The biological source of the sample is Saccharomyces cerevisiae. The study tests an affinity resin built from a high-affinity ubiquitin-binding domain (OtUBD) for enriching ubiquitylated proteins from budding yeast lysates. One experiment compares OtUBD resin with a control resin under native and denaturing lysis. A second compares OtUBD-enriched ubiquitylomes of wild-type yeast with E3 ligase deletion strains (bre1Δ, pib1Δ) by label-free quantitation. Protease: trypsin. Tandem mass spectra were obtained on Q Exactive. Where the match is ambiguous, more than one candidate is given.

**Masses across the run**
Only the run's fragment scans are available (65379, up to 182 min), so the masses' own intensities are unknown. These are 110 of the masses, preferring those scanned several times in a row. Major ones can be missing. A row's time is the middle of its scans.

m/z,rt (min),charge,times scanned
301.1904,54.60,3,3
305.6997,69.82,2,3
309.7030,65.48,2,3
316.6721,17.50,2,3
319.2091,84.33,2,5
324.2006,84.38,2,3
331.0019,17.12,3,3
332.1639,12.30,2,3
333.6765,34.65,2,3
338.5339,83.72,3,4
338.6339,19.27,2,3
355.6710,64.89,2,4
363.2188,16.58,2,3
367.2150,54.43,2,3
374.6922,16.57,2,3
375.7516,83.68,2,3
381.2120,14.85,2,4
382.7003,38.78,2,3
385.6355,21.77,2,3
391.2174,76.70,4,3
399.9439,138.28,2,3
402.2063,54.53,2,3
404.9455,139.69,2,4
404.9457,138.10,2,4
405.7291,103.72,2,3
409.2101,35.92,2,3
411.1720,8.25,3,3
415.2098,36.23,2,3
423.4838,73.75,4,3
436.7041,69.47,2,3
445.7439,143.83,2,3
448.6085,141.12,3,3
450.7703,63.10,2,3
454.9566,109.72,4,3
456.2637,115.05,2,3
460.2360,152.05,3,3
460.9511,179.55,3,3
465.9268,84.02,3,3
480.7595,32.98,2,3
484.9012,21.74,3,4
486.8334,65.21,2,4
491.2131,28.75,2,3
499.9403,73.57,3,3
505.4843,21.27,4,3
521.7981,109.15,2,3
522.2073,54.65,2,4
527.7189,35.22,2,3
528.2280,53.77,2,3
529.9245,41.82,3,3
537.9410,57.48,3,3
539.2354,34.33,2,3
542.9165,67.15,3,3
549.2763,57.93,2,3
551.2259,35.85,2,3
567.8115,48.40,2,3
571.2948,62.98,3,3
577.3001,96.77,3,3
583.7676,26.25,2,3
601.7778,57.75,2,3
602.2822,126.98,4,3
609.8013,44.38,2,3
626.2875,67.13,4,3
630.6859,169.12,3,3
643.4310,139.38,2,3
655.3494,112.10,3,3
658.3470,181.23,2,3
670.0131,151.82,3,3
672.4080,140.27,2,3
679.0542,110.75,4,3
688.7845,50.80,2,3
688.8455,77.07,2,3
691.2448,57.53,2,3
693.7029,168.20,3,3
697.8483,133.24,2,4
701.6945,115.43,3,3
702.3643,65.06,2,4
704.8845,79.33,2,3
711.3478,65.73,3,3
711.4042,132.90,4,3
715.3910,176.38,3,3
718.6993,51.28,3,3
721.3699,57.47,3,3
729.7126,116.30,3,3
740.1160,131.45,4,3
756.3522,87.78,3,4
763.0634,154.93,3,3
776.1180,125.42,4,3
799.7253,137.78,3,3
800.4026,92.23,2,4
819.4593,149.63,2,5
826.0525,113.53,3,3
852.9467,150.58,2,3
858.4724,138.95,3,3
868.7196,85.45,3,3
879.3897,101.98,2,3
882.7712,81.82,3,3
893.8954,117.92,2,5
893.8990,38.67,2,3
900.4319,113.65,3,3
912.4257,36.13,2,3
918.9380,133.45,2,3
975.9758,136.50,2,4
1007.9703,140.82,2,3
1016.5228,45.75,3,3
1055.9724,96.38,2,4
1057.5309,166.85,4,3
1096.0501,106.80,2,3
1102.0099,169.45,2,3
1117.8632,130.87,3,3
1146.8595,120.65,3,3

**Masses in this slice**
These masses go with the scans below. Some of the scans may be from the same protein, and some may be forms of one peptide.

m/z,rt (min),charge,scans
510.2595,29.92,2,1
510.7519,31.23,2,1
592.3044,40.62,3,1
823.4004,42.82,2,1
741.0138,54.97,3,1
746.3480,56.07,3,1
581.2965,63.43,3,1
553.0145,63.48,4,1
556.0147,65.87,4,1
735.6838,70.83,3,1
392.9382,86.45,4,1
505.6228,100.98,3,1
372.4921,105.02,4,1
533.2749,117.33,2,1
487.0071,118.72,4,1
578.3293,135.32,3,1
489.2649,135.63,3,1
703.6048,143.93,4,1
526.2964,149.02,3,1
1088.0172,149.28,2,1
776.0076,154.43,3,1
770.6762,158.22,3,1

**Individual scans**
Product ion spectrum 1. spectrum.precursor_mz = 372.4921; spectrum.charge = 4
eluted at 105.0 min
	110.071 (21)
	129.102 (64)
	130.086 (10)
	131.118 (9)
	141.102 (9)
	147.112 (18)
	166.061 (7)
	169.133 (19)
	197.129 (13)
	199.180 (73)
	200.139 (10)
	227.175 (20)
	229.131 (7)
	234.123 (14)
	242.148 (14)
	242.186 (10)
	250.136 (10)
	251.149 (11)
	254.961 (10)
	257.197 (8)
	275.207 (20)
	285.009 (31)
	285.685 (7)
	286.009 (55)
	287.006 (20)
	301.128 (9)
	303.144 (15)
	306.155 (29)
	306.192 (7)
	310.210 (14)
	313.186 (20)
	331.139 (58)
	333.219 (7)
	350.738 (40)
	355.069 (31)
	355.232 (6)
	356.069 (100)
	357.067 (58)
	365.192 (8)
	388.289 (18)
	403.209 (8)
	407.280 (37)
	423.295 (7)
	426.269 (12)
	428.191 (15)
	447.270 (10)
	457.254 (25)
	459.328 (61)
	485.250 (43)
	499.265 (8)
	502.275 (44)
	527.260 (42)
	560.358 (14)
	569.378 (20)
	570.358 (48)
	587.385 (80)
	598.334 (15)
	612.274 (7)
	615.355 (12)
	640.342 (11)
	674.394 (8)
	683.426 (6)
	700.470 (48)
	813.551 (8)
Proposed sequence: NIHPVIIIQALKK [99%]
Ions assigned:
* 147.112 = y_1
* 275.207 = y_2
* 388.289 = y_3
* 459.328 = y_4
* 587.385 = y_5
* 700.470 = y_6
* 350.738 = y_6++
* 813.551 = y_7
* 407.280 = y_7++
* 365.192 = b_3
* 674.394 = b_6
* 129.102 = y_1-H2O
* 130.086 = y_1-NH3
* 257.197 = y_2-H2O
* 570.358 = y_5-NH3
* 285.685 = y_5-NH3++
* 200.139 = a_2
* 310.210 = internal-PVI
* 313.186 = internal-IQA
* 355.232 = internal-IIQ
* 423.295 = internal-PVII
* 426.269 = internal-IIQA
* 447.270 = internal-IHPV
* 110.071 = imm. H

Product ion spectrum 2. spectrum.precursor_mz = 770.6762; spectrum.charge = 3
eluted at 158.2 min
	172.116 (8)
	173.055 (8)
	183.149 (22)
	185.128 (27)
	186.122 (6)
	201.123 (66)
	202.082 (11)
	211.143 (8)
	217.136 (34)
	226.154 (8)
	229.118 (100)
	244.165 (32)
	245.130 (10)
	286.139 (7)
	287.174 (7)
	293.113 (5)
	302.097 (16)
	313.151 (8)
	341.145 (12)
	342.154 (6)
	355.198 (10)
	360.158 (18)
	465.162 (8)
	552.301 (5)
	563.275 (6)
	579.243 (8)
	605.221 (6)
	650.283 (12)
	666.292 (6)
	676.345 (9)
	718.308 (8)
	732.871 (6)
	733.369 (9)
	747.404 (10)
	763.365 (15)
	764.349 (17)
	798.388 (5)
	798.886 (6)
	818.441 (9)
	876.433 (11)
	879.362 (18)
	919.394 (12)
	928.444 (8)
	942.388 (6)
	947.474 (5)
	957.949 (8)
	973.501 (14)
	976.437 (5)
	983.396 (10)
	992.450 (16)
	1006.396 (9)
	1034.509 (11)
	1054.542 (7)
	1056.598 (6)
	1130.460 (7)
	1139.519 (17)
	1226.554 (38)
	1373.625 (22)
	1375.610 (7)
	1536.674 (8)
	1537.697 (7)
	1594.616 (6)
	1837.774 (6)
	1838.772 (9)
Proposed sequence: VEMIGDEYFSFLDNC(mmts)KEPK [99%]
Ions assigned:
* 244.165 = y_2
* 764.349 = y_6
* 879.362 = y_7
* 992.450 = y_8
* 1139.519 = y_9
* 1226.554 = y_10
* 1373.625 = y_11
* 1536.674 = y_12
* 1837.774 = y_15
* 919.394 = y_15++
* 229.118 = b_2
* 360.158 = b_3
* 226.154 = y_2-H2O
* 355.198 = y_3-H2O
* 201.123 = a_2
* 173.055 = internal-GD
* 217.136 = internal-MI-CO
* 245.130 = internal-MI
* 286.139 = internal-IGD
* 293.113 = internal-EY
* 302.097 = internal-GDE
* 465.162 = internal-GDEY
* 1838.772 = y_15 M+1

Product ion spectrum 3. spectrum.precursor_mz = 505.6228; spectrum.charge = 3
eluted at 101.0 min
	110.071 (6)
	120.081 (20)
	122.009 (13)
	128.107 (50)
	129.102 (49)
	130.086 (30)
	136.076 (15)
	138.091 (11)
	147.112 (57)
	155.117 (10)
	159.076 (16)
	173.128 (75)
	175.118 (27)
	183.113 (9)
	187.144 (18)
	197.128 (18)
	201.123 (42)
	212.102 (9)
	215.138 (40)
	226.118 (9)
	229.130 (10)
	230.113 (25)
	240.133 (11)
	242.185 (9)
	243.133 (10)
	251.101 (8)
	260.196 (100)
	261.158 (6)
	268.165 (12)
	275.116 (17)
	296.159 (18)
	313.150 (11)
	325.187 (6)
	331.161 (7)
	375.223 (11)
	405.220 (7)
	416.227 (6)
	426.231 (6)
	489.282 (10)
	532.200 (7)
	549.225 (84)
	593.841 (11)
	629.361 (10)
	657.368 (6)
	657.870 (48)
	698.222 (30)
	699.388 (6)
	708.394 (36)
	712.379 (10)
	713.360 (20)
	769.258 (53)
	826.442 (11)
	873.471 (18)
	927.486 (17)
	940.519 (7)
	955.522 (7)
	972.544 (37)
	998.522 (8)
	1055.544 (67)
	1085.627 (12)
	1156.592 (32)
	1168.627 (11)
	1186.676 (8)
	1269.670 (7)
Proposed sequence: VTGATIVNRVEDLK [99%]
Ions assigned:
* 147.112 = y_1
* 260.196 = y_2
* 375.223 = y_3
* 873.471 = y_7
* 972.544 = y_8
* 1085.627 = y_9
* 1186.676 = y_10
* 593.841 = y_10++
* 629.361 = y_11++
* 657.870 = y_12++
* 708.394 = y_13++
* 201.123 = b_2
* 129.102 = y_1-H2O
* 130.086 = y_1-NH3
* 242.185 = y_2-H2O
* 955.522 = y_8-NH3
* 699.388 = y_13-H2O++
* 183.113 = b_2-H2O
* 240.133 = b_3-H2O
* 173.128 = a_2
* 212.102 = internal-TGA-H2O
* 230.113 = internal-TGA
* 331.161 = internal-TGAT

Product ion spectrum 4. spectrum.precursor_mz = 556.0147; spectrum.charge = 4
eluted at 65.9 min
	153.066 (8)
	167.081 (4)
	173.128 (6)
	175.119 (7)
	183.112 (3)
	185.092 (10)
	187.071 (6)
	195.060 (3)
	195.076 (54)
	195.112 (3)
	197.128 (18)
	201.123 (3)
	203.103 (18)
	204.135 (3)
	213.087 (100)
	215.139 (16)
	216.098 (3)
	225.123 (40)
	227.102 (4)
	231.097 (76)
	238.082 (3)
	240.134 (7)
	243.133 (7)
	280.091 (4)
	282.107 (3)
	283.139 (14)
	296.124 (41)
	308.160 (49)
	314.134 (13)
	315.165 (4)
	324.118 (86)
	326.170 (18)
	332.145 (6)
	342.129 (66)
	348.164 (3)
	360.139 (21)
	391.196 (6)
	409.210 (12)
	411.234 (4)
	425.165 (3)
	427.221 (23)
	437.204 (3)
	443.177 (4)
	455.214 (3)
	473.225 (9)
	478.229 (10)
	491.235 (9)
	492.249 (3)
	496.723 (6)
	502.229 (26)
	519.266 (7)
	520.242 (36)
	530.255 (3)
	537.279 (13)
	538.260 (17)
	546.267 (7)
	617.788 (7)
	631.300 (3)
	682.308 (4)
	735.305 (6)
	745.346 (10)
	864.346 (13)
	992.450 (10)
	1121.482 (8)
Proposed sequence: KGESQTNIEIEKEEDW(ox)NR [40%]
Ions assigned:
* 175.119 = y_1
* 491.235 = y_3
* 735.305 = y_5
* 864.346 = y_6
* 992.450 = y_7
* 496.723 = y_7++
* 1121.482 = y_8
* 617.788 = y_9++
* 682.308 = y_10++
* 315.165 = b_3
* 530.255 = b_5
* 631.300 = b_6
* 745.346 = b_7
* 473.225 = y_3-H2O

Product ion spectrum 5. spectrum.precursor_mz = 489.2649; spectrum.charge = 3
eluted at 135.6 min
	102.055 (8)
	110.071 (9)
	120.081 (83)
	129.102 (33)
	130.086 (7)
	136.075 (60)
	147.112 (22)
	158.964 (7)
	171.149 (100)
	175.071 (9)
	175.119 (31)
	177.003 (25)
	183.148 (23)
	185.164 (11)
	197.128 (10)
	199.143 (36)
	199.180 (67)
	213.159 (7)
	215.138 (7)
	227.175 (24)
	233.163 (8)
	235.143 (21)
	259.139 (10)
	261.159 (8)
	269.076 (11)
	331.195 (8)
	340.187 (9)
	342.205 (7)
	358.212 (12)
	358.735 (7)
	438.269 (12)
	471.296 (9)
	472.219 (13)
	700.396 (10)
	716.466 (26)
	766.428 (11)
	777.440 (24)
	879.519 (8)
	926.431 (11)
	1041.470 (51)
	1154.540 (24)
Proposed sequence: VVLLDC(mmts)PLEYKK [99%]
Ions assigned:
* 147.112 = y_1
* 438.269 = y_3
* 777.440 = y_6
* 926.431 = y_7
* 1041.470 = y_8
* 1154.540 = y_9
* 199.143 = b_2
* 129.102 = y_1-H2O
* 130.086 = y_1-NH3
* 171.149 = a_2
* 340.187 = internal-PLE
* 102.055 = imm. E
* 136.075 = imm. Y

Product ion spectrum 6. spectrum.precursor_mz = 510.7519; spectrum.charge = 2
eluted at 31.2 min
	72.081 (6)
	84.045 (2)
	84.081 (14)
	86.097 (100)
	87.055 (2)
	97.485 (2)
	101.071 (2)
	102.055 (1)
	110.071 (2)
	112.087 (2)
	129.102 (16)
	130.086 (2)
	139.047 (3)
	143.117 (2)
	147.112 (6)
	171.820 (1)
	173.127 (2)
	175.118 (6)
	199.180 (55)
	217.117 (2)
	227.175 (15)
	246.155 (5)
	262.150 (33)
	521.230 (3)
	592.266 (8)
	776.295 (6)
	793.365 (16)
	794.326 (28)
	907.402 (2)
Proposed sequence: IISDASGN(deam)SR [98%]
Ions assigned:
* 175.118 = y_1
* 262.150 = y_2
* 521.230 = y_5
* 592.266 = y_6
* 794.326 = y_8
* 907.402 = y_9
* 227.175 = b_2
* 199.180 = a_2
* 86.097 = imm. L/I
* 112.087 = imm. R-NH3

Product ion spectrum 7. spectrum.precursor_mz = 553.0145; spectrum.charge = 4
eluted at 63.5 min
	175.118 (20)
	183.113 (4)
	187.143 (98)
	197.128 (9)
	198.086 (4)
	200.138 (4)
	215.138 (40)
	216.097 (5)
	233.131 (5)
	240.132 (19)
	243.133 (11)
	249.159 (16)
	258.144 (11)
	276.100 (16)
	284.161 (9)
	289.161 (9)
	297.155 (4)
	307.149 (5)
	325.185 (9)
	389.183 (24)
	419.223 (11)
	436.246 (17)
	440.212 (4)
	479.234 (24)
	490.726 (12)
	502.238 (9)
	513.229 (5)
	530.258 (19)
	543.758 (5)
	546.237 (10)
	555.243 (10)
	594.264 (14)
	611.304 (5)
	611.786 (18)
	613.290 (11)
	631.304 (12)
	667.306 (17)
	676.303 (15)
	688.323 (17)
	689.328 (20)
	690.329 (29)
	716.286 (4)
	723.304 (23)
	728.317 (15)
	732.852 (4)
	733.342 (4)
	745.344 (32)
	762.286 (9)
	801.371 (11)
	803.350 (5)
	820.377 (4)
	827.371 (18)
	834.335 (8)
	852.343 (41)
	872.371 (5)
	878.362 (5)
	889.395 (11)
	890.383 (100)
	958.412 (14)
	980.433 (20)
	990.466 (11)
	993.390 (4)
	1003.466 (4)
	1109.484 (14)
Proposed sequence: KGESQTNIEIEKEEDW(kyn)NR [90%]
Ions assigned:
* 175.118 = y_1
* 289.161 = y_2
* 479.234 = y_3
* 594.264 = y_4
* 723.304 = y_5
* 852.343 = y_6
* 980.433 = y_7
* 490.726 = y_7++
* 1109.484 = y_8
* 555.243 = y_8++
* 611.786 = y_9++
* 676.303 = y_10++
* 732.852 = y_11++
* 530.258 = b_5
* 631.304 = b_6
* 745.344 = b_7
* 834.335 = y_6-H2O
* 546.237 = y_8-H2O++
* 667.306 = y_10-H2O++
* 1003.466 = y_16-H2O++
* 297.155 = b_3-H2O
* 513.229 = b_5-NH3
* 613.290 = b_6-H2O
* 307.149 = b_6-H2O++
* 728.317 = b_7-NH3

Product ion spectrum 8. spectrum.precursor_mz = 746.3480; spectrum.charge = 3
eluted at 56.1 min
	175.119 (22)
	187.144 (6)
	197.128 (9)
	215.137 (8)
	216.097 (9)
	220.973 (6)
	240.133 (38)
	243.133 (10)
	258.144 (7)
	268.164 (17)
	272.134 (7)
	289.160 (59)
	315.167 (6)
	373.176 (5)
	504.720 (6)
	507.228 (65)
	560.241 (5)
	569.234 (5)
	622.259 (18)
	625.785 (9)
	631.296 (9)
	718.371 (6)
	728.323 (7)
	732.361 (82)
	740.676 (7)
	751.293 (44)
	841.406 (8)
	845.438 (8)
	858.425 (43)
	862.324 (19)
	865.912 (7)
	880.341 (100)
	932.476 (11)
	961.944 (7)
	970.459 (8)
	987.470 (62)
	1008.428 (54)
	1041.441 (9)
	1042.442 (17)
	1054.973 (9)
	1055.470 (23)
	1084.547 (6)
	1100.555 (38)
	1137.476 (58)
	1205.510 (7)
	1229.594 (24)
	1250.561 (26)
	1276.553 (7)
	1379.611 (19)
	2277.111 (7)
Against scan 7, the neutral mass is about 27.99 Da heavier. Recurring here: that scan's b_6, y_1 and y_2. Moved by the same mass: that scan's y_3 to 507.228, y_4 to 622.259, y_5 to 751.293, y_6 to 880.341, y_7 to 1008.428.
Proposed sequence: KGESQTNIEIEKEEDW(diox)NR [90%]
Ions assigned:
* 175.119 = y_1
* 289.160 = y_2
* 507.228 = y_3
* 622.259 = y_4
* 751.293 = y_5
* 880.341 = y_6
* 1008.428 = y_7
* 504.720 = y_7++
* 1137.476 = y_8
* 569.234 = y_8++
* 1250.561 = y_9
* 625.785 = y_9++
* 1379.611 = y_10
* 961.944 = y_15++
* 1054.973 = y_17++
* 315.167 = b_3
* 631.296 = b_6
* 373.176 = b_7++
* 858.425 = b_8
* 987.470 = b_9
* 1100.555 = b_10
* 1229.594 = b_11
* 865.912 = b_15++
* 272.134 = y_2-NH3
* 862.324 = y_6-H2O
* 560.241 = y_8-H2O++
* 728.323 = b_7-NH3
* 841.406 = b_8-NH3
* 970.459 = b_9-NH3
* 740.676 = p-NH3+++
* 215.137 = internal-IE-CO
* 216.097 = internal-SQ
* 240.133 = internal-EK-H2O
* 243.133 = internal-IE
* 258.144 = internal-EK

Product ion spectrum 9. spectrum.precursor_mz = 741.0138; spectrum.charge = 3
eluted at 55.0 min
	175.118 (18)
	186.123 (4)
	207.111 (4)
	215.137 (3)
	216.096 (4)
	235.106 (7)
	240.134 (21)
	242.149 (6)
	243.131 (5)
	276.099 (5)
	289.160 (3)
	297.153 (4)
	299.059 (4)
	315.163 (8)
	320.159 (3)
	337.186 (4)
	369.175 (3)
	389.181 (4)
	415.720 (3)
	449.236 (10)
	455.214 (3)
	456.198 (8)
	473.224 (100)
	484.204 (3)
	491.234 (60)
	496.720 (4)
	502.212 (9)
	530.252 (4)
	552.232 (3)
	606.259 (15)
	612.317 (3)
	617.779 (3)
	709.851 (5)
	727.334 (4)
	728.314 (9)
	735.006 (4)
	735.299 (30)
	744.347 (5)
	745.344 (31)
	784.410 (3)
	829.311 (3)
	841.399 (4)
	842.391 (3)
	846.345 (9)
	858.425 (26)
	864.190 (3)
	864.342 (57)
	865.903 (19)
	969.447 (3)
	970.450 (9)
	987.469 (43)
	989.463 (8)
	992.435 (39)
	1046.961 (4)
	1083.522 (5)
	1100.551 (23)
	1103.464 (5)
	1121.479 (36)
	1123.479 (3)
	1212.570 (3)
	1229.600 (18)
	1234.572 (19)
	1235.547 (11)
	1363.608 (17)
Against scan 7, this peptide measures about 11.99 Da heavier. Recurring here: scan 7's b_5, b_7, y_1 and y_2. Shifted by that mass: scan 7's y_3 to 491.234, y_4 to 606.259, y_5 to 735.299, y_6 to 864.342, y_7 to 992.435.
Proposed sequence: KGESQTNIEIEKEEDW(ox)NR [90%]
Ions assigned:
* 175.118 = y_1
* 289.160 = y_2
* 491.234 = y_3
* 606.259 = y_4
* 735.299 = y_5
* 864.342 = y_6
* 992.435 = y_7
* 496.720 = y_7++
* 1121.479 = y_8
* 1234.572 = y_9
* 617.779 = y_9++
* 1363.608 = y_10
* 1046.961 = y_17++
* 186.123 = b_2
* 315.163 = b_3
* 530.252 = b_5
* 745.344 = b_7
* 858.425 = b_8
* 987.469 = b_9
* 1100.551 = b_10
* 1229.600 = b_11
* 865.903 = b_15++
* 473.224 = y_3-H2O
* 1103.464 = y_8-H2O
* 552.232 = y_8-H2O++
* 297.153 = b_3-H2O
* 727.334 = b_7-H2O
* 728.314 = b_7-NH3
* 841.399 = b_8-NH3
* 969.447 = b_9-H2O
* 970.450 = b_9-NH3
* 1083.522 = b_10-NH3
* 1212.570 = b_11-NH3
* 735.006 = p-H2O+++
* 215.137 = internal-IE-CO
* 216.096 = internal-SQ
* 243.131 = internal-IE
* 502.212 = internal-KEED

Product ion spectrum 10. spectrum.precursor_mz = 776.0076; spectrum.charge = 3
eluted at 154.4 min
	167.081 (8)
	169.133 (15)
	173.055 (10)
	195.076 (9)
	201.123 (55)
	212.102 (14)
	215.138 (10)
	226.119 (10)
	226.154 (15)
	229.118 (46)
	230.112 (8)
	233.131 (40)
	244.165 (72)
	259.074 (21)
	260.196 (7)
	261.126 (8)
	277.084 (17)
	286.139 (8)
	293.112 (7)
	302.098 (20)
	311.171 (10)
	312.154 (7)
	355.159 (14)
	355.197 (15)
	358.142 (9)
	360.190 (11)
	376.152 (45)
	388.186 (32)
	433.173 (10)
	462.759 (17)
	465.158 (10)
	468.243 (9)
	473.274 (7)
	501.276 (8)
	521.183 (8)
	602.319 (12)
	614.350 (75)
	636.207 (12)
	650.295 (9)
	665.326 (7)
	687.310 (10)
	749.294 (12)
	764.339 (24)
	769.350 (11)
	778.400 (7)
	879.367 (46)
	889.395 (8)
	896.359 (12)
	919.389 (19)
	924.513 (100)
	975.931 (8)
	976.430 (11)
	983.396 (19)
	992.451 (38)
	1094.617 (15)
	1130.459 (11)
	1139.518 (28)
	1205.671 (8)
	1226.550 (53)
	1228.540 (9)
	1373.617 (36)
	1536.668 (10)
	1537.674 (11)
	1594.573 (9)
Relative to scan 2, the neutral mass is about 15.99 Da heavier. The peaks in common include that scan's y_6, y_7, y_8, y_9, y_10, y_11, y_12 and y_15++. Moved by the same mass: that scan's b_3 to 376.152.
Proposed sequence: VEM(ox)IGDEYFSFLDNC(mmts)KEPK [99%]
Ions assigned:
* 244.165 = y_2
* 650.295 = y_5
* 764.339 = y_6
* 879.367 = y_7
* 992.451 = y_8
* 1139.518 = y_9
* 1226.550 = y_10
* 1373.617 = y_11
* 687.310 = y_11++
* 1536.668 = y_12
* 919.389 = y_15++
* 975.931 = y_16++
* 229.118 = b_2
* 376.152 = b_3
* 226.154 = y_2-H2O
* 355.197 = y_3-H2O
* 312.154 = b_3-CH4SO
* 358.142 = b_3-H2O
* 889.395 = b_8-CH4SO
* 201.123 = a_2
* 173.055 = internal-GD
* 233.131 = internal-M(ox)I-CO
* 259.074 = internal-EM(ox)-H2O
* 261.126 = internal-M(ox)I
* 277.084 = internal-EM(ox)
* 286.139 = internal-IGD
* 293.112 = internal-EY
* 302.098 = internal-GDE
* 433.173 = internal-M(ox)IGD
* 465.158 = internal-GDEY
* 521.183 = internal-NC(mmts)KE
* 976.430 = y_16++ M+1
* 1537.674 = y_12 M+1

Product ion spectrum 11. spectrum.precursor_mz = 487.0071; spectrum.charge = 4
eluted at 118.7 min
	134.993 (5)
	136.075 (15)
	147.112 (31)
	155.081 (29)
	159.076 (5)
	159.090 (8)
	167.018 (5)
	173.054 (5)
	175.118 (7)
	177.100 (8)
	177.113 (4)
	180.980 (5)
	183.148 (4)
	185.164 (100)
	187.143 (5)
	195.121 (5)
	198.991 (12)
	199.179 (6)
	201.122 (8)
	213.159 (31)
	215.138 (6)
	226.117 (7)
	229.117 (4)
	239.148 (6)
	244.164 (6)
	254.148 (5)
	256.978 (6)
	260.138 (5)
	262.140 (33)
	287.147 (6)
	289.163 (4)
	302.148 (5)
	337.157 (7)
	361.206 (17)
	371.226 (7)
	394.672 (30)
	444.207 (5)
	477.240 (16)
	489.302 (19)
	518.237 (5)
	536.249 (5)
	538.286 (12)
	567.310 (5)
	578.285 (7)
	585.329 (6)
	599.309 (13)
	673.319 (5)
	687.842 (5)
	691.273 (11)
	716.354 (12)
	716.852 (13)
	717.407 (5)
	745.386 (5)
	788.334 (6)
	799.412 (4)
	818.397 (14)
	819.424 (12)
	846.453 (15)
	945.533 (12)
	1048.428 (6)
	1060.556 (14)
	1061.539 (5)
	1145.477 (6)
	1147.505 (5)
Proposed sequence: VLPGFSFHDVEEVKVDK [99%]
Ions assigned:
* 147.112 = y_1
* 262.140 = y_2
* 361.206 = y_3
* 489.302 = y_4
* 717.407 = y_6
* 846.453 = y_7
* 945.533 = y_8
* 1060.556 = y_9
* 599.309 = y_10++
* 716.354 = y_12++
* 818.397 = y_14++
* 578.285 = y_15+++
* 213.159 = b_2
* 185.164 = a_2
* 155.081 = internal-PG
* 201.122 = internal-VE-CO
* 229.117 = internal-VE
* 302.148 = internal-PGF
* 536.249 = internal-PGFSF
* 716.852 = y_12++ M+1

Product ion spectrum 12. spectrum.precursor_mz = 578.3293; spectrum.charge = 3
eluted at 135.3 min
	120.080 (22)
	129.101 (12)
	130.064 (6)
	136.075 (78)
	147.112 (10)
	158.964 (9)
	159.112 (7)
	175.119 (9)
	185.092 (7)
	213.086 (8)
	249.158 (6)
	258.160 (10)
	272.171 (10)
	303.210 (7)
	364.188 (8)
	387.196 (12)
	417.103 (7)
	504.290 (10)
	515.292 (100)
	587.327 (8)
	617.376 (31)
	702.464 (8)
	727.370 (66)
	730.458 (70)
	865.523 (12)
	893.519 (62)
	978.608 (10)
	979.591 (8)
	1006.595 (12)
Proposed sequence: RISFILYLPDPDRK [99%]
Ions assigned:
* 147.112 = y_1
* 303.210 = y_2
* 515.292 = y_4
* 727.370 = y_6
* 364.188 = y_6++
* 504.290 = b_4
* 617.376 = b_5
* 730.458 = b_6
* 893.519 = b_7
* 1006.595 = b_8
* 129.101 = y_1-H2O
* 702.464 = a_6
* 865.523 = a_7
* 978.608 = a_8
* 185.092 = internal-PD-CO
* 213.086 = internal-PD
* 120.080 = imm. F
* 136.075 = imm. Y

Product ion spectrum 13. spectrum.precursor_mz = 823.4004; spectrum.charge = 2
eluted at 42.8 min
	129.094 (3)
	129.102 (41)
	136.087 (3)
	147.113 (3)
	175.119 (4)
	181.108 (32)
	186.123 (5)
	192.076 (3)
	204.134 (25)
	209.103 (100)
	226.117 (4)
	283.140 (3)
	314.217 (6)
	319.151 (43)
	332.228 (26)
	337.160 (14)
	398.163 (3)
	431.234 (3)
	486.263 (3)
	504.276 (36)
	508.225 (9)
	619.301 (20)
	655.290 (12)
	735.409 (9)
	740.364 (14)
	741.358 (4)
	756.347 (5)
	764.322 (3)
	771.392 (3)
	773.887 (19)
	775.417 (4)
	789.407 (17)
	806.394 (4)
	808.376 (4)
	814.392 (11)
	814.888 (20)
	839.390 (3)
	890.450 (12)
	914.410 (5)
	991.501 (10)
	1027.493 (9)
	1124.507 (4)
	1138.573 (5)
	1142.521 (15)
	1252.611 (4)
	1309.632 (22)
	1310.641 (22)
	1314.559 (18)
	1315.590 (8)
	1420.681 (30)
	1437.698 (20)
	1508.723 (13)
Proposed sequence: HAQGNFTTGIDGDKGK [99%]
Ions assigned:
* 147.113 = y_1
* 204.134 = y_2
* 332.228 = y_3
* 504.276 = y_5
* 619.301 = y_6
* 789.407 = y_8
* 890.450 = y_9
* 991.501 = y_10
* 1138.573 = y_11
* 1252.611 = y_12
* 1309.632 = y_13
* 1437.698 = y_14
* 1508.723 = y_15
* 209.103 = b_2
* 337.160 = b_3
* 508.225 = b_5
* 655.290 = b_6
* 756.347 = b_7
* 914.410 = b_9
* 1027.493 = b_10
* 1142.521 = b_11
* 1314.559 = b_13
* 129.102 = y_1-H2O
* 186.123 = y_2-H2O
* 314.217 = y_3-H2O
* 486.263 = y_5-H2O
* 771.392 = y_8-H2O
* 1420.681 = y_14-NH3
* 319.151 = b_3-H2O
* 1124.507 = b_11-H2O
* 181.108 = a_2
* 814.392 = p-H2O++
* 814.888 = p-NH3++
* 1310.641 = y_13 M+1

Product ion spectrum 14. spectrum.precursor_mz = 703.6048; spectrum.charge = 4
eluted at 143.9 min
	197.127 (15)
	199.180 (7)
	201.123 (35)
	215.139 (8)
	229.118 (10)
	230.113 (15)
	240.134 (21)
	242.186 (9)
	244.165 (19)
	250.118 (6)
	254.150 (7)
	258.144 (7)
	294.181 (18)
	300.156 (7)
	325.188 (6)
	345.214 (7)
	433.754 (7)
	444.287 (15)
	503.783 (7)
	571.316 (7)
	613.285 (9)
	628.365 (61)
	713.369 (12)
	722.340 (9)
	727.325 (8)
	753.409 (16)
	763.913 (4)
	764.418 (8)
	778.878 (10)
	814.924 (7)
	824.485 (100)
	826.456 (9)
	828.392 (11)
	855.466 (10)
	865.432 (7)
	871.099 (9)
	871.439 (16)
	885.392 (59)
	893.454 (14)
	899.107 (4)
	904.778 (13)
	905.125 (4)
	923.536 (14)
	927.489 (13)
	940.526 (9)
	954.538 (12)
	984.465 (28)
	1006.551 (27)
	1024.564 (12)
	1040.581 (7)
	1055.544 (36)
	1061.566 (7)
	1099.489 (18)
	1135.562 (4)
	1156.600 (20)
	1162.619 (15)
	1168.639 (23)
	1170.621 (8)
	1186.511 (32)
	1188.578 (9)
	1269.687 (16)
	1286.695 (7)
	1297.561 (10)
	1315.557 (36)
Proposed sequence: VTGATIVNRVEDLKESDVGTNC(mmts)GLFK [99%]
Ions assigned:
* 294.181 = y_2
* 613.285 = y_5
* 727.325 = y_6
* 885.392 = y_8
* 984.465 = y_9
* 1099.489 = y_10
* 1186.511 = y_11
* 1315.557 = y_12
* 722.340 = y_13++
* 778.878 = y_14++
* 871.099 = y_24+++
* 904.778 = y_25+++
* 201.123 = b_2
* 258.144 = b_3
* 1297.561 = y_12-H2O
* 240.134 = b_3-H2O
* 230.113 = internal-TGA
* 871.439 = y_24+++ M+1
Apparently also in the isolation window: DAKPIEVLGTYVPVPSPVTK (3+, m/z 704.06): y_6 628.365, b_7 753.409, y_8 824.485, b_10 1024.564, b_12 1286.695

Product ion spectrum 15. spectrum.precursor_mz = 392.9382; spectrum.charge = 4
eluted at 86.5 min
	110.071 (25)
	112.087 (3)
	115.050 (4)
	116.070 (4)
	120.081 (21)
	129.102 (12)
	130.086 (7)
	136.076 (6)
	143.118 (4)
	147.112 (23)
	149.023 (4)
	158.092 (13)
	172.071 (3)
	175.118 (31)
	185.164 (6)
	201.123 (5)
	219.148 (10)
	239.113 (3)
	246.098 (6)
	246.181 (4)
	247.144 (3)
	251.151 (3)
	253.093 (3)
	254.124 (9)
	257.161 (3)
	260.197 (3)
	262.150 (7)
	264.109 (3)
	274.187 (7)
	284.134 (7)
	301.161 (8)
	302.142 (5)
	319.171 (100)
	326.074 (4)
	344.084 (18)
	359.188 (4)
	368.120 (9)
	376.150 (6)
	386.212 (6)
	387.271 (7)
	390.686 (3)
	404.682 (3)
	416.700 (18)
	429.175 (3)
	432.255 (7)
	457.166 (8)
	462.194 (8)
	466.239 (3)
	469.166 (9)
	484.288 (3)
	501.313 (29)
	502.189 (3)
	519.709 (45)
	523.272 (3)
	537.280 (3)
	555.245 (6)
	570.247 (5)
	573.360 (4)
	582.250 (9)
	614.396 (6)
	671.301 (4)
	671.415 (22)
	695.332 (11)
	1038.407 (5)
Proposed sequence: GC(mmts)HLLTHDDVIGSR [99%]
Ions assigned:
* 175.118 = y_1
* 262.150 = y_2
* 319.171 = y_3
* 432.255 = y_4
* 344.084 = b_3
* 457.166 = b_4
* 570.247 = b_5
* 671.301 = b_6
* 404.682 = b_7++
* 462.194 = b_8++
* 1038.407 = b_9
* 519.709 = b_9++
* 158.092 = y_1-NH3
* 301.161 = y_3-H2O
* 302.142 = y_3-NH3
* 257.161 = y_5-H2O++
* 326.074 = b_3-H2O
* 429.175 = a_4
* 239.113 = internal-TH
* 251.151 = internal-HL
* 253.093 = internal-HD
* 368.120 = internal-HDD
* 469.166 = internal-THDD
* 110.071 = imm. H
* 112.087 = imm. R-NH3

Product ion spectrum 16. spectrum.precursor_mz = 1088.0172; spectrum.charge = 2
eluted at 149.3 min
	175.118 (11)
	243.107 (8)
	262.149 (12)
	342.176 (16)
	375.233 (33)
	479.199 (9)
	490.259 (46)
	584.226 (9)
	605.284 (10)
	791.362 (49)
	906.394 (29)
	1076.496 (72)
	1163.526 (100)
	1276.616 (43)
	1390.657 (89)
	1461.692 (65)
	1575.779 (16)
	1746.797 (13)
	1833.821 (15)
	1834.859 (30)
Proposed sequence: VNQSGDLANLSGLDWDDLSR [99%]
Ions assigned:
* 175.118 = y_1
* 262.149 = y_2
* 375.233 = y_3
* 490.259 = y_4
* 605.284 = y_5
* 791.362 = y_6
* 906.394 = y_7
* 1076.496 = y_9
* 1163.526 = y_10
* 1276.616 = y_11
* 1390.657 = y_12
* 1461.692 = y_13
* 1746.797 = y_16
* 342.176 = b_3
* 584.226 = b_6-NH3
* 243.107 = internal-NQ

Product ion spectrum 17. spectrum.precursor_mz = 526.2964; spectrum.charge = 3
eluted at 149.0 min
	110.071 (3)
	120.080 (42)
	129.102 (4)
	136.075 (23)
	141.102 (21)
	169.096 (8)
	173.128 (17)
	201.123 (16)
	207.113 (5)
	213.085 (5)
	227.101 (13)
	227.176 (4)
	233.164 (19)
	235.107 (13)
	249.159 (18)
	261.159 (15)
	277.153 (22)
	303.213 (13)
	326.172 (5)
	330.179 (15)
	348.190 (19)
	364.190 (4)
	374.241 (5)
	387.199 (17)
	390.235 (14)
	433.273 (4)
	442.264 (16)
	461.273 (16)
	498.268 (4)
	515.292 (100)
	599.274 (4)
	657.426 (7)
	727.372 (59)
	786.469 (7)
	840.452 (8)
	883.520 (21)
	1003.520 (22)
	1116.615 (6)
Against scan 12, the neutral mass is about 156.10 Da lighter. The peaks in common include scan 12's y_2, y_4, y_6 and y_6++. Shifted by that mass: scan 12's b_4 to 348.190 (b_3 here), b_5 to 461.273 (b_4 here).
Proposed sequence: ISFILYLPDPDRK [99%]
Ions assigned:
* 303.213 = y_2
* 515.292 = y_4
* 727.372 = y_6
* 364.190 = y_6++
* 840.452 = y_7
* 1003.520 = y_8
* 1116.615 = y_9
* 201.123 = b_2
* 348.190 = b_3
* 461.273 = b_4
* 129.102 = y_1-H2O
* 498.268 = y_4-NH3
* 330.179 = b_3-H2O
* 173.128 = a_2
* 207.113 = internal-SF-CO
* 213.085 = internal-PD
* 227.176 = internal-IL
* 233.164 = internal-FI-CO
* 235.107 = internal-SF
* 249.159 = internal-LY-CO
* 261.159 = internal-FI
* 277.153 = internal-LY
* 326.172 = internal-LPD
* 374.241 = internal-FIL
* 390.235 = internal-ILY
* 120.080 = imm. F
* 136.075 = imm. Y

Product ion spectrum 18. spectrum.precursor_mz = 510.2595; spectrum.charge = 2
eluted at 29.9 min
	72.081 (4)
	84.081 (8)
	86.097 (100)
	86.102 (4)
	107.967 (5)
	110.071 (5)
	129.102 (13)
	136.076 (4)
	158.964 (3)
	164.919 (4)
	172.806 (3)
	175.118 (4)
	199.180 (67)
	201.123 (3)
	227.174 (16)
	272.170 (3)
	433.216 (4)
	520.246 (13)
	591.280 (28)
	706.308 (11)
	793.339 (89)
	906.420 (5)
Against scan 6, this peptide measures about 0.98 Da lighter. Recurring here: that scan's b_2 and y_1. Moved by the same mass: that scan's y_5 to 520.246, y_6 to 591.280, y_8 to 793.339, y_9 to 906.420.
Proposed sequence: IISDASGNSR [99%]
Ions assigned:
* 175.118 = y_1
* 433.216 = y_4
* 520.246 = y_5
* 591.280 = y_6
* 706.308 = y_7
* 793.339 = y_8
* 906.420 = y_9
* 227.174 = b_2
* 199.180 = a_2
* 201.123 = internal-IS
* 86.097 = imm. L/I

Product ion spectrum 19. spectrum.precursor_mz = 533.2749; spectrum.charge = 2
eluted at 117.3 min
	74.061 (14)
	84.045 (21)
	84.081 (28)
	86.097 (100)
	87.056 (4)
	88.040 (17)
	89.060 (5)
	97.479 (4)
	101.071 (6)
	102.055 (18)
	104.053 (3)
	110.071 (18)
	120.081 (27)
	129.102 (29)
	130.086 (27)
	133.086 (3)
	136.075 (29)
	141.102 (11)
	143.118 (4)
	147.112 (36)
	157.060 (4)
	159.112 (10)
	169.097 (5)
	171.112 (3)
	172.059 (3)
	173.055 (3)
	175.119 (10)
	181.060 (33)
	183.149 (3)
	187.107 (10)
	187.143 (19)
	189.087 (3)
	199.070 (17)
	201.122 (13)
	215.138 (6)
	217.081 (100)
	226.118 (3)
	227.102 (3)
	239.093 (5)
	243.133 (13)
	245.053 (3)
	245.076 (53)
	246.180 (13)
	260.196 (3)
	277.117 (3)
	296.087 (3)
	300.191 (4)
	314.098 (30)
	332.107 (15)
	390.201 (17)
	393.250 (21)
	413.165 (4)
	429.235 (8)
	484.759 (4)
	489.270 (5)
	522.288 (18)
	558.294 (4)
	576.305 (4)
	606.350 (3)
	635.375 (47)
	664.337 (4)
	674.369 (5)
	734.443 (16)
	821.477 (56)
Proposed sequence: DESVLEFVK [99%]
Ions assigned:
* 147.112 = y_1
* 246.180 = y_2
* 393.250 = y_3
* 522.288 = y_4
* 635.375 = y_5
* 734.443 = y_6
* 821.477 = y_7
* 245.076 = b_2
* 332.107 = b_3
* 129.102 = y_1-H2O
* 130.086 = y_1-NH3
* 314.098 = b_3-H2O
* 413.165 = b_4-H2O
* 88.040 = a_1
* 217.081 = a_2
* 159.112 = internal-SV-CO
* 169.097 = internal-SV-H2O
* 187.107 = internal-SV
* 215.138 = internal-LE-CO
* 243.133 = internal-LE
* 277.117 = internal-EF
* 300.191 = internal-SVL
* 390.201 = internal-LEF
* 429.235 = internal-ESVL
* 489.270 = internal-VLEF
* 84.045 = imm. E-H2O
* 84.081 = imm. K-NH3
* 86.097 = imm. L/I
* 102.055 = imm. E
* 120.081 = imm. F

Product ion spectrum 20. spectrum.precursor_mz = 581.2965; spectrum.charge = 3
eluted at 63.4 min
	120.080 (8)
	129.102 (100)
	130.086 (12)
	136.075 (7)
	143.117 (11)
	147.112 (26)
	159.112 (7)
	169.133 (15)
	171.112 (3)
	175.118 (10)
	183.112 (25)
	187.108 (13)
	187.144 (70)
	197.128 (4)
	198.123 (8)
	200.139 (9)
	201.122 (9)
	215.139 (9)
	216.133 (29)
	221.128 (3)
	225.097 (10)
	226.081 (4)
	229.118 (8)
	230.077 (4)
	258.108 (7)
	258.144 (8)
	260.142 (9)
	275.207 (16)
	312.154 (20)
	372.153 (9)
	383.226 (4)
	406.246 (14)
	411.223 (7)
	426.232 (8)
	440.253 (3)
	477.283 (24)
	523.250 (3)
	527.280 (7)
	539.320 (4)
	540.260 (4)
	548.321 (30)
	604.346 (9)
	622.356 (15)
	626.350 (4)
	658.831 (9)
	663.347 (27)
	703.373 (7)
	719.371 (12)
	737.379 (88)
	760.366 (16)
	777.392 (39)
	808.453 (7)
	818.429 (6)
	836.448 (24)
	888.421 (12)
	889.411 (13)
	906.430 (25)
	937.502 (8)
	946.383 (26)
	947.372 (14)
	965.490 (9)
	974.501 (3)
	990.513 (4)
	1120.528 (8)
Proposed sequence: (pyro)-QVSKPVDVENDAAMKK [99%]
Ions assigned:
* 147.112 = y_1
* 275.207 = y_2
* 406.246 = y_3
* 477.283 = y_4
* 548.321 = y_5
* 663.347 = y_6
* 777.392 = y_7
* 906.430 = y_8
* 1120.528 = y_10
* 658.831 = y_12++
* 426.232 = b_4
* 622.356 = b_6
* 737.379 = b_7
* 836.448 = b_8
* 965.490 = b_9
* 129.102 = y_1-H2O
* 130.086 = y_1-NH3
* 760.366 = y_7-NH3
* 888.421 = y_8-H2O
* 889.411 = y_8-NH3
* 604.346 = b_6-H2O
* 719.371 = b_7-H2O
* 183.112 = a_2
* 808.453 = a_8
* 937.502 = a_9
* 159.112 = internal-VS-CO
* 169.133 = internal-PV-CO
* 187.108 = internal-VS
* 197.128 = internal-PV
* 198.123 = internal-SK-H2O
* 201.122 = internal-VE-CO
* 216.133 = internal-SK
* 229.118 = internal-VE
* 230.077 = internal-ND
* 258.108 = internal-DAA
* 260.142 = internal-MK
* 312.154 = internal-PVD
* 411.223 = internal-PVDV
* 540.260 = internal-PVDVE

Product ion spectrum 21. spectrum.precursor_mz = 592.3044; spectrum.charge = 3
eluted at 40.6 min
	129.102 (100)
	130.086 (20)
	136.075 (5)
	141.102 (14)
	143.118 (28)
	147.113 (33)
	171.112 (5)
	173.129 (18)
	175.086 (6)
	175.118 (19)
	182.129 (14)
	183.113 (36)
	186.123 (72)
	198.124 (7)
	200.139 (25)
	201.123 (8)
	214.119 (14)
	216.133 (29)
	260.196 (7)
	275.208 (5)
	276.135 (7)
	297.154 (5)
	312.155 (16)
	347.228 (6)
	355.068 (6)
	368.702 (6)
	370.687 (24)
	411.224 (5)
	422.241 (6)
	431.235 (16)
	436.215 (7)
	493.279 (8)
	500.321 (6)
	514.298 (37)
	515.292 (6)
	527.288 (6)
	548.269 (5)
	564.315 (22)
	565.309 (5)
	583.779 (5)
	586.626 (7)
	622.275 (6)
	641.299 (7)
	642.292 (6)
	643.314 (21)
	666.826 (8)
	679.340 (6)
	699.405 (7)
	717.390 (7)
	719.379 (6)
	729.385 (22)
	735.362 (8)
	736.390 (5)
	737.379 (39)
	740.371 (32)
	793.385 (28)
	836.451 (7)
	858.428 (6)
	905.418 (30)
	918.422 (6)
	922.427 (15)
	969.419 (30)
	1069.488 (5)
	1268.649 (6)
Proposed sequence: QVSKPVDVENDAAM(ox)KK [99%]
Ions assigned:
* 147.113 = y_1
* 275.208 = y_2
* 422.241 = y_3
* 493.279 = y_4
* 564.315 = y_5
* 679.340 = y_6
* 793.385 = y_7
* 922.427 = y_8
* 666.826 = y_12++
* 129.102 = y_1-H2O
* 130.086 = y_1-NH3
* 500.321 = y_5-CH4SO
* 729.385 = y_7-CH4SO
* 858.428 = y_8-CH4SO
* 1268.649 = y_12-CH4SO
* 297.154 = b_3-H2O
* 736.390 = b_7-H2O
* 737.379 = b_7-NH3
* 368.702 = b_7-H2O++
* 836.451 = b_8-NH3
* 200.139 = a_2
* 586.626 = p-NH3+++
* 312.155 = internal-PVD
* 411.224 = internal-PVDV

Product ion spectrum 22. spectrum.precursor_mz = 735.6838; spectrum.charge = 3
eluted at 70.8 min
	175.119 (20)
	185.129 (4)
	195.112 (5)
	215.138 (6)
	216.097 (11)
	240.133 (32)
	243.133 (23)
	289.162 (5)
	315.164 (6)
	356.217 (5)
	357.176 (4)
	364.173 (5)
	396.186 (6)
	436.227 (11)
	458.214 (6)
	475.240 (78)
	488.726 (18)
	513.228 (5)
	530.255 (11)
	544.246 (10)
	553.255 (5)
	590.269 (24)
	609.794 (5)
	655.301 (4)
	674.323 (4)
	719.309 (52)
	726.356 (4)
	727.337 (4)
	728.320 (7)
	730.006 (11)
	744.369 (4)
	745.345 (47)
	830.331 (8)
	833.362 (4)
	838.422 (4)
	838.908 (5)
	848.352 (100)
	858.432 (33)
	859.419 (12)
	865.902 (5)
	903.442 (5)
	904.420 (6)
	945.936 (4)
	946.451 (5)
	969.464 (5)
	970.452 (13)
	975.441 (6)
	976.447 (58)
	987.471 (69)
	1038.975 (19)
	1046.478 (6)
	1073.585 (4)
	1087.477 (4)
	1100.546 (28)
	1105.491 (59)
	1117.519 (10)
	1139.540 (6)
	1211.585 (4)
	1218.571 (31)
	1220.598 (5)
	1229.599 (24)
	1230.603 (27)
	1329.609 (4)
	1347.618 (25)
Against scan 7, the neutral mass is about 4.00 Da lighter. Shared peaks include that scan's b_5, b_7, y_1 and y_2. Moved by the same mass: scan 7's y_3 to 475.240, y_4 to 590.269, y_5 to 719.309, y_6 to 848.352, y_7 to 976.447.
Proposed sequence: KGESQTNIEIEKEEDWNR [99%]
Ions assigned:
* 175.119 = y_1
* 289.162 = y_2
* 475.240 = y_3
* 590.269 = y_4
* 719.309 = y_5
* 848.352 = y_6
* 976.447 = y_7
* 488.726 = y_7++
* 1105.491 = y_8
* 553.255 = y_8++
* 1218.571 = y_9
* 609.794 = y_9++
* 1347.618 = y_10
* 945.936 = y_15++
* 1038.975 = y_17++
* 315.164 = b_3
* 530.255 = b_5
* 745.345 = b_7
* 858.432 = b_8
* 987.471 = b_9
* 1100.546 = b_10
* 1229.599 = b_11
* 865.902 = b_15++
* 458.214 = y_3-NH3
* 830.331 = y_6-H2O
* 1087.477 = y_8-H2O
* 544.246 = y_8-H2O++
* 1329.609 = y_10-H2O
* 513.228 = b_5-NH3
* 727.337 = b_7-H2O
* 728.320 = b_7-NH3
* 364.173 = b_7-H2O++
* 969.464 = b_9-H2O
* 970.452 = b_9-NH3
* 1211.585 = b_11-H2O
* 730.006 = p-NH3+++
* 215.138 = internal-IE-CO
* 216.097 = internal-SQ
* 243.133 = internal-IE
* 356.217 = internal-IEI
* 357.176 = internal-NIE
* 1230.603 = b_11 M+1

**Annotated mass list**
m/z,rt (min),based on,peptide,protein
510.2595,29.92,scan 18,IISDASGNSR,TPA1
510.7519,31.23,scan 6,IISDASGN(deam)SR,TPA1
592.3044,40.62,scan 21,QVSKPVDVENDAAM(ox)KK,CCT3
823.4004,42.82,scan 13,HAQGNFTTGIDGDKGK,CCT3
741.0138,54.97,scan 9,KGESQTNIEIEKEEDW(ox)NR,CCT3
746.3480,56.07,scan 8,KGESQTNIEIEKEEDW(diox)NR,CCT3
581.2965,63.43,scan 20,(pyro)-QVSKPVDVENDAAMKK,CCT3
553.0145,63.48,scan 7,KGESQTNIEIEKEEDW(kyn)NR,CCT3
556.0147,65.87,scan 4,KGESQTNIEIEKEEDW(ox)NR (only a guess),"CCT3, if the peptide is right"
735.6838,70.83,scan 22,KGESQTNIEIEKEEDWNR,CCT3
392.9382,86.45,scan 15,GC(mmts)HLLTHDDVIGSR,TPA1
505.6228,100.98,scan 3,VTGATIVNRVEDLK,CCT3
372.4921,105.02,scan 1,NIHPVIIIQALKK,CCT3
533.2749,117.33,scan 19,DESVLEFVK,TPA1
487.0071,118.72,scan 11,VLPGFSFHDVEEVKVDK,TPA1
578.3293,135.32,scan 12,RISFILYLPDPDRK,TPA1
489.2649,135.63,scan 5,VVLLDC(mmts)PLEYKK,CCT3
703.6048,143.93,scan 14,VTGATIVNRVEDLKESDVGTNC(mmts)GLFK,CCT3
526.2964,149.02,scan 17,ISFILYLPDPDRK,TPA1
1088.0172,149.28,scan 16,VNQSGDLANLSGLDWDDLSR,TPA1
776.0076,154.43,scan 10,VEM(ox)IGDEYFSFLDNC(mmts)KEPK,CCT3
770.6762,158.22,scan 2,VEMIGDEYFSFLDNC(mmts)KEPK,CCT3

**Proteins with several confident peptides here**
- Scans 1, 2, 3, 5, 7, 8, 9, 10, 13, 14, 20, 21 and 22: 8 peptides of T-complex protein 1 subunit gamma (CCT3, P39077). These scans cover residues 115-127, 138-153, 243-271, 331-375 and 475-490 of its 534 residues. Scan 4 may belong here too.
- Scans 6, 11, 12, 15, 16, 17, 18 and 19: 7 peptides of Prolyl 3,4-dihydroxylase TPA1 (TPA1, P40032). These scans cover residues 90-109, 153-180, 220-236, 452-461 and 605-613 of its 644 residues.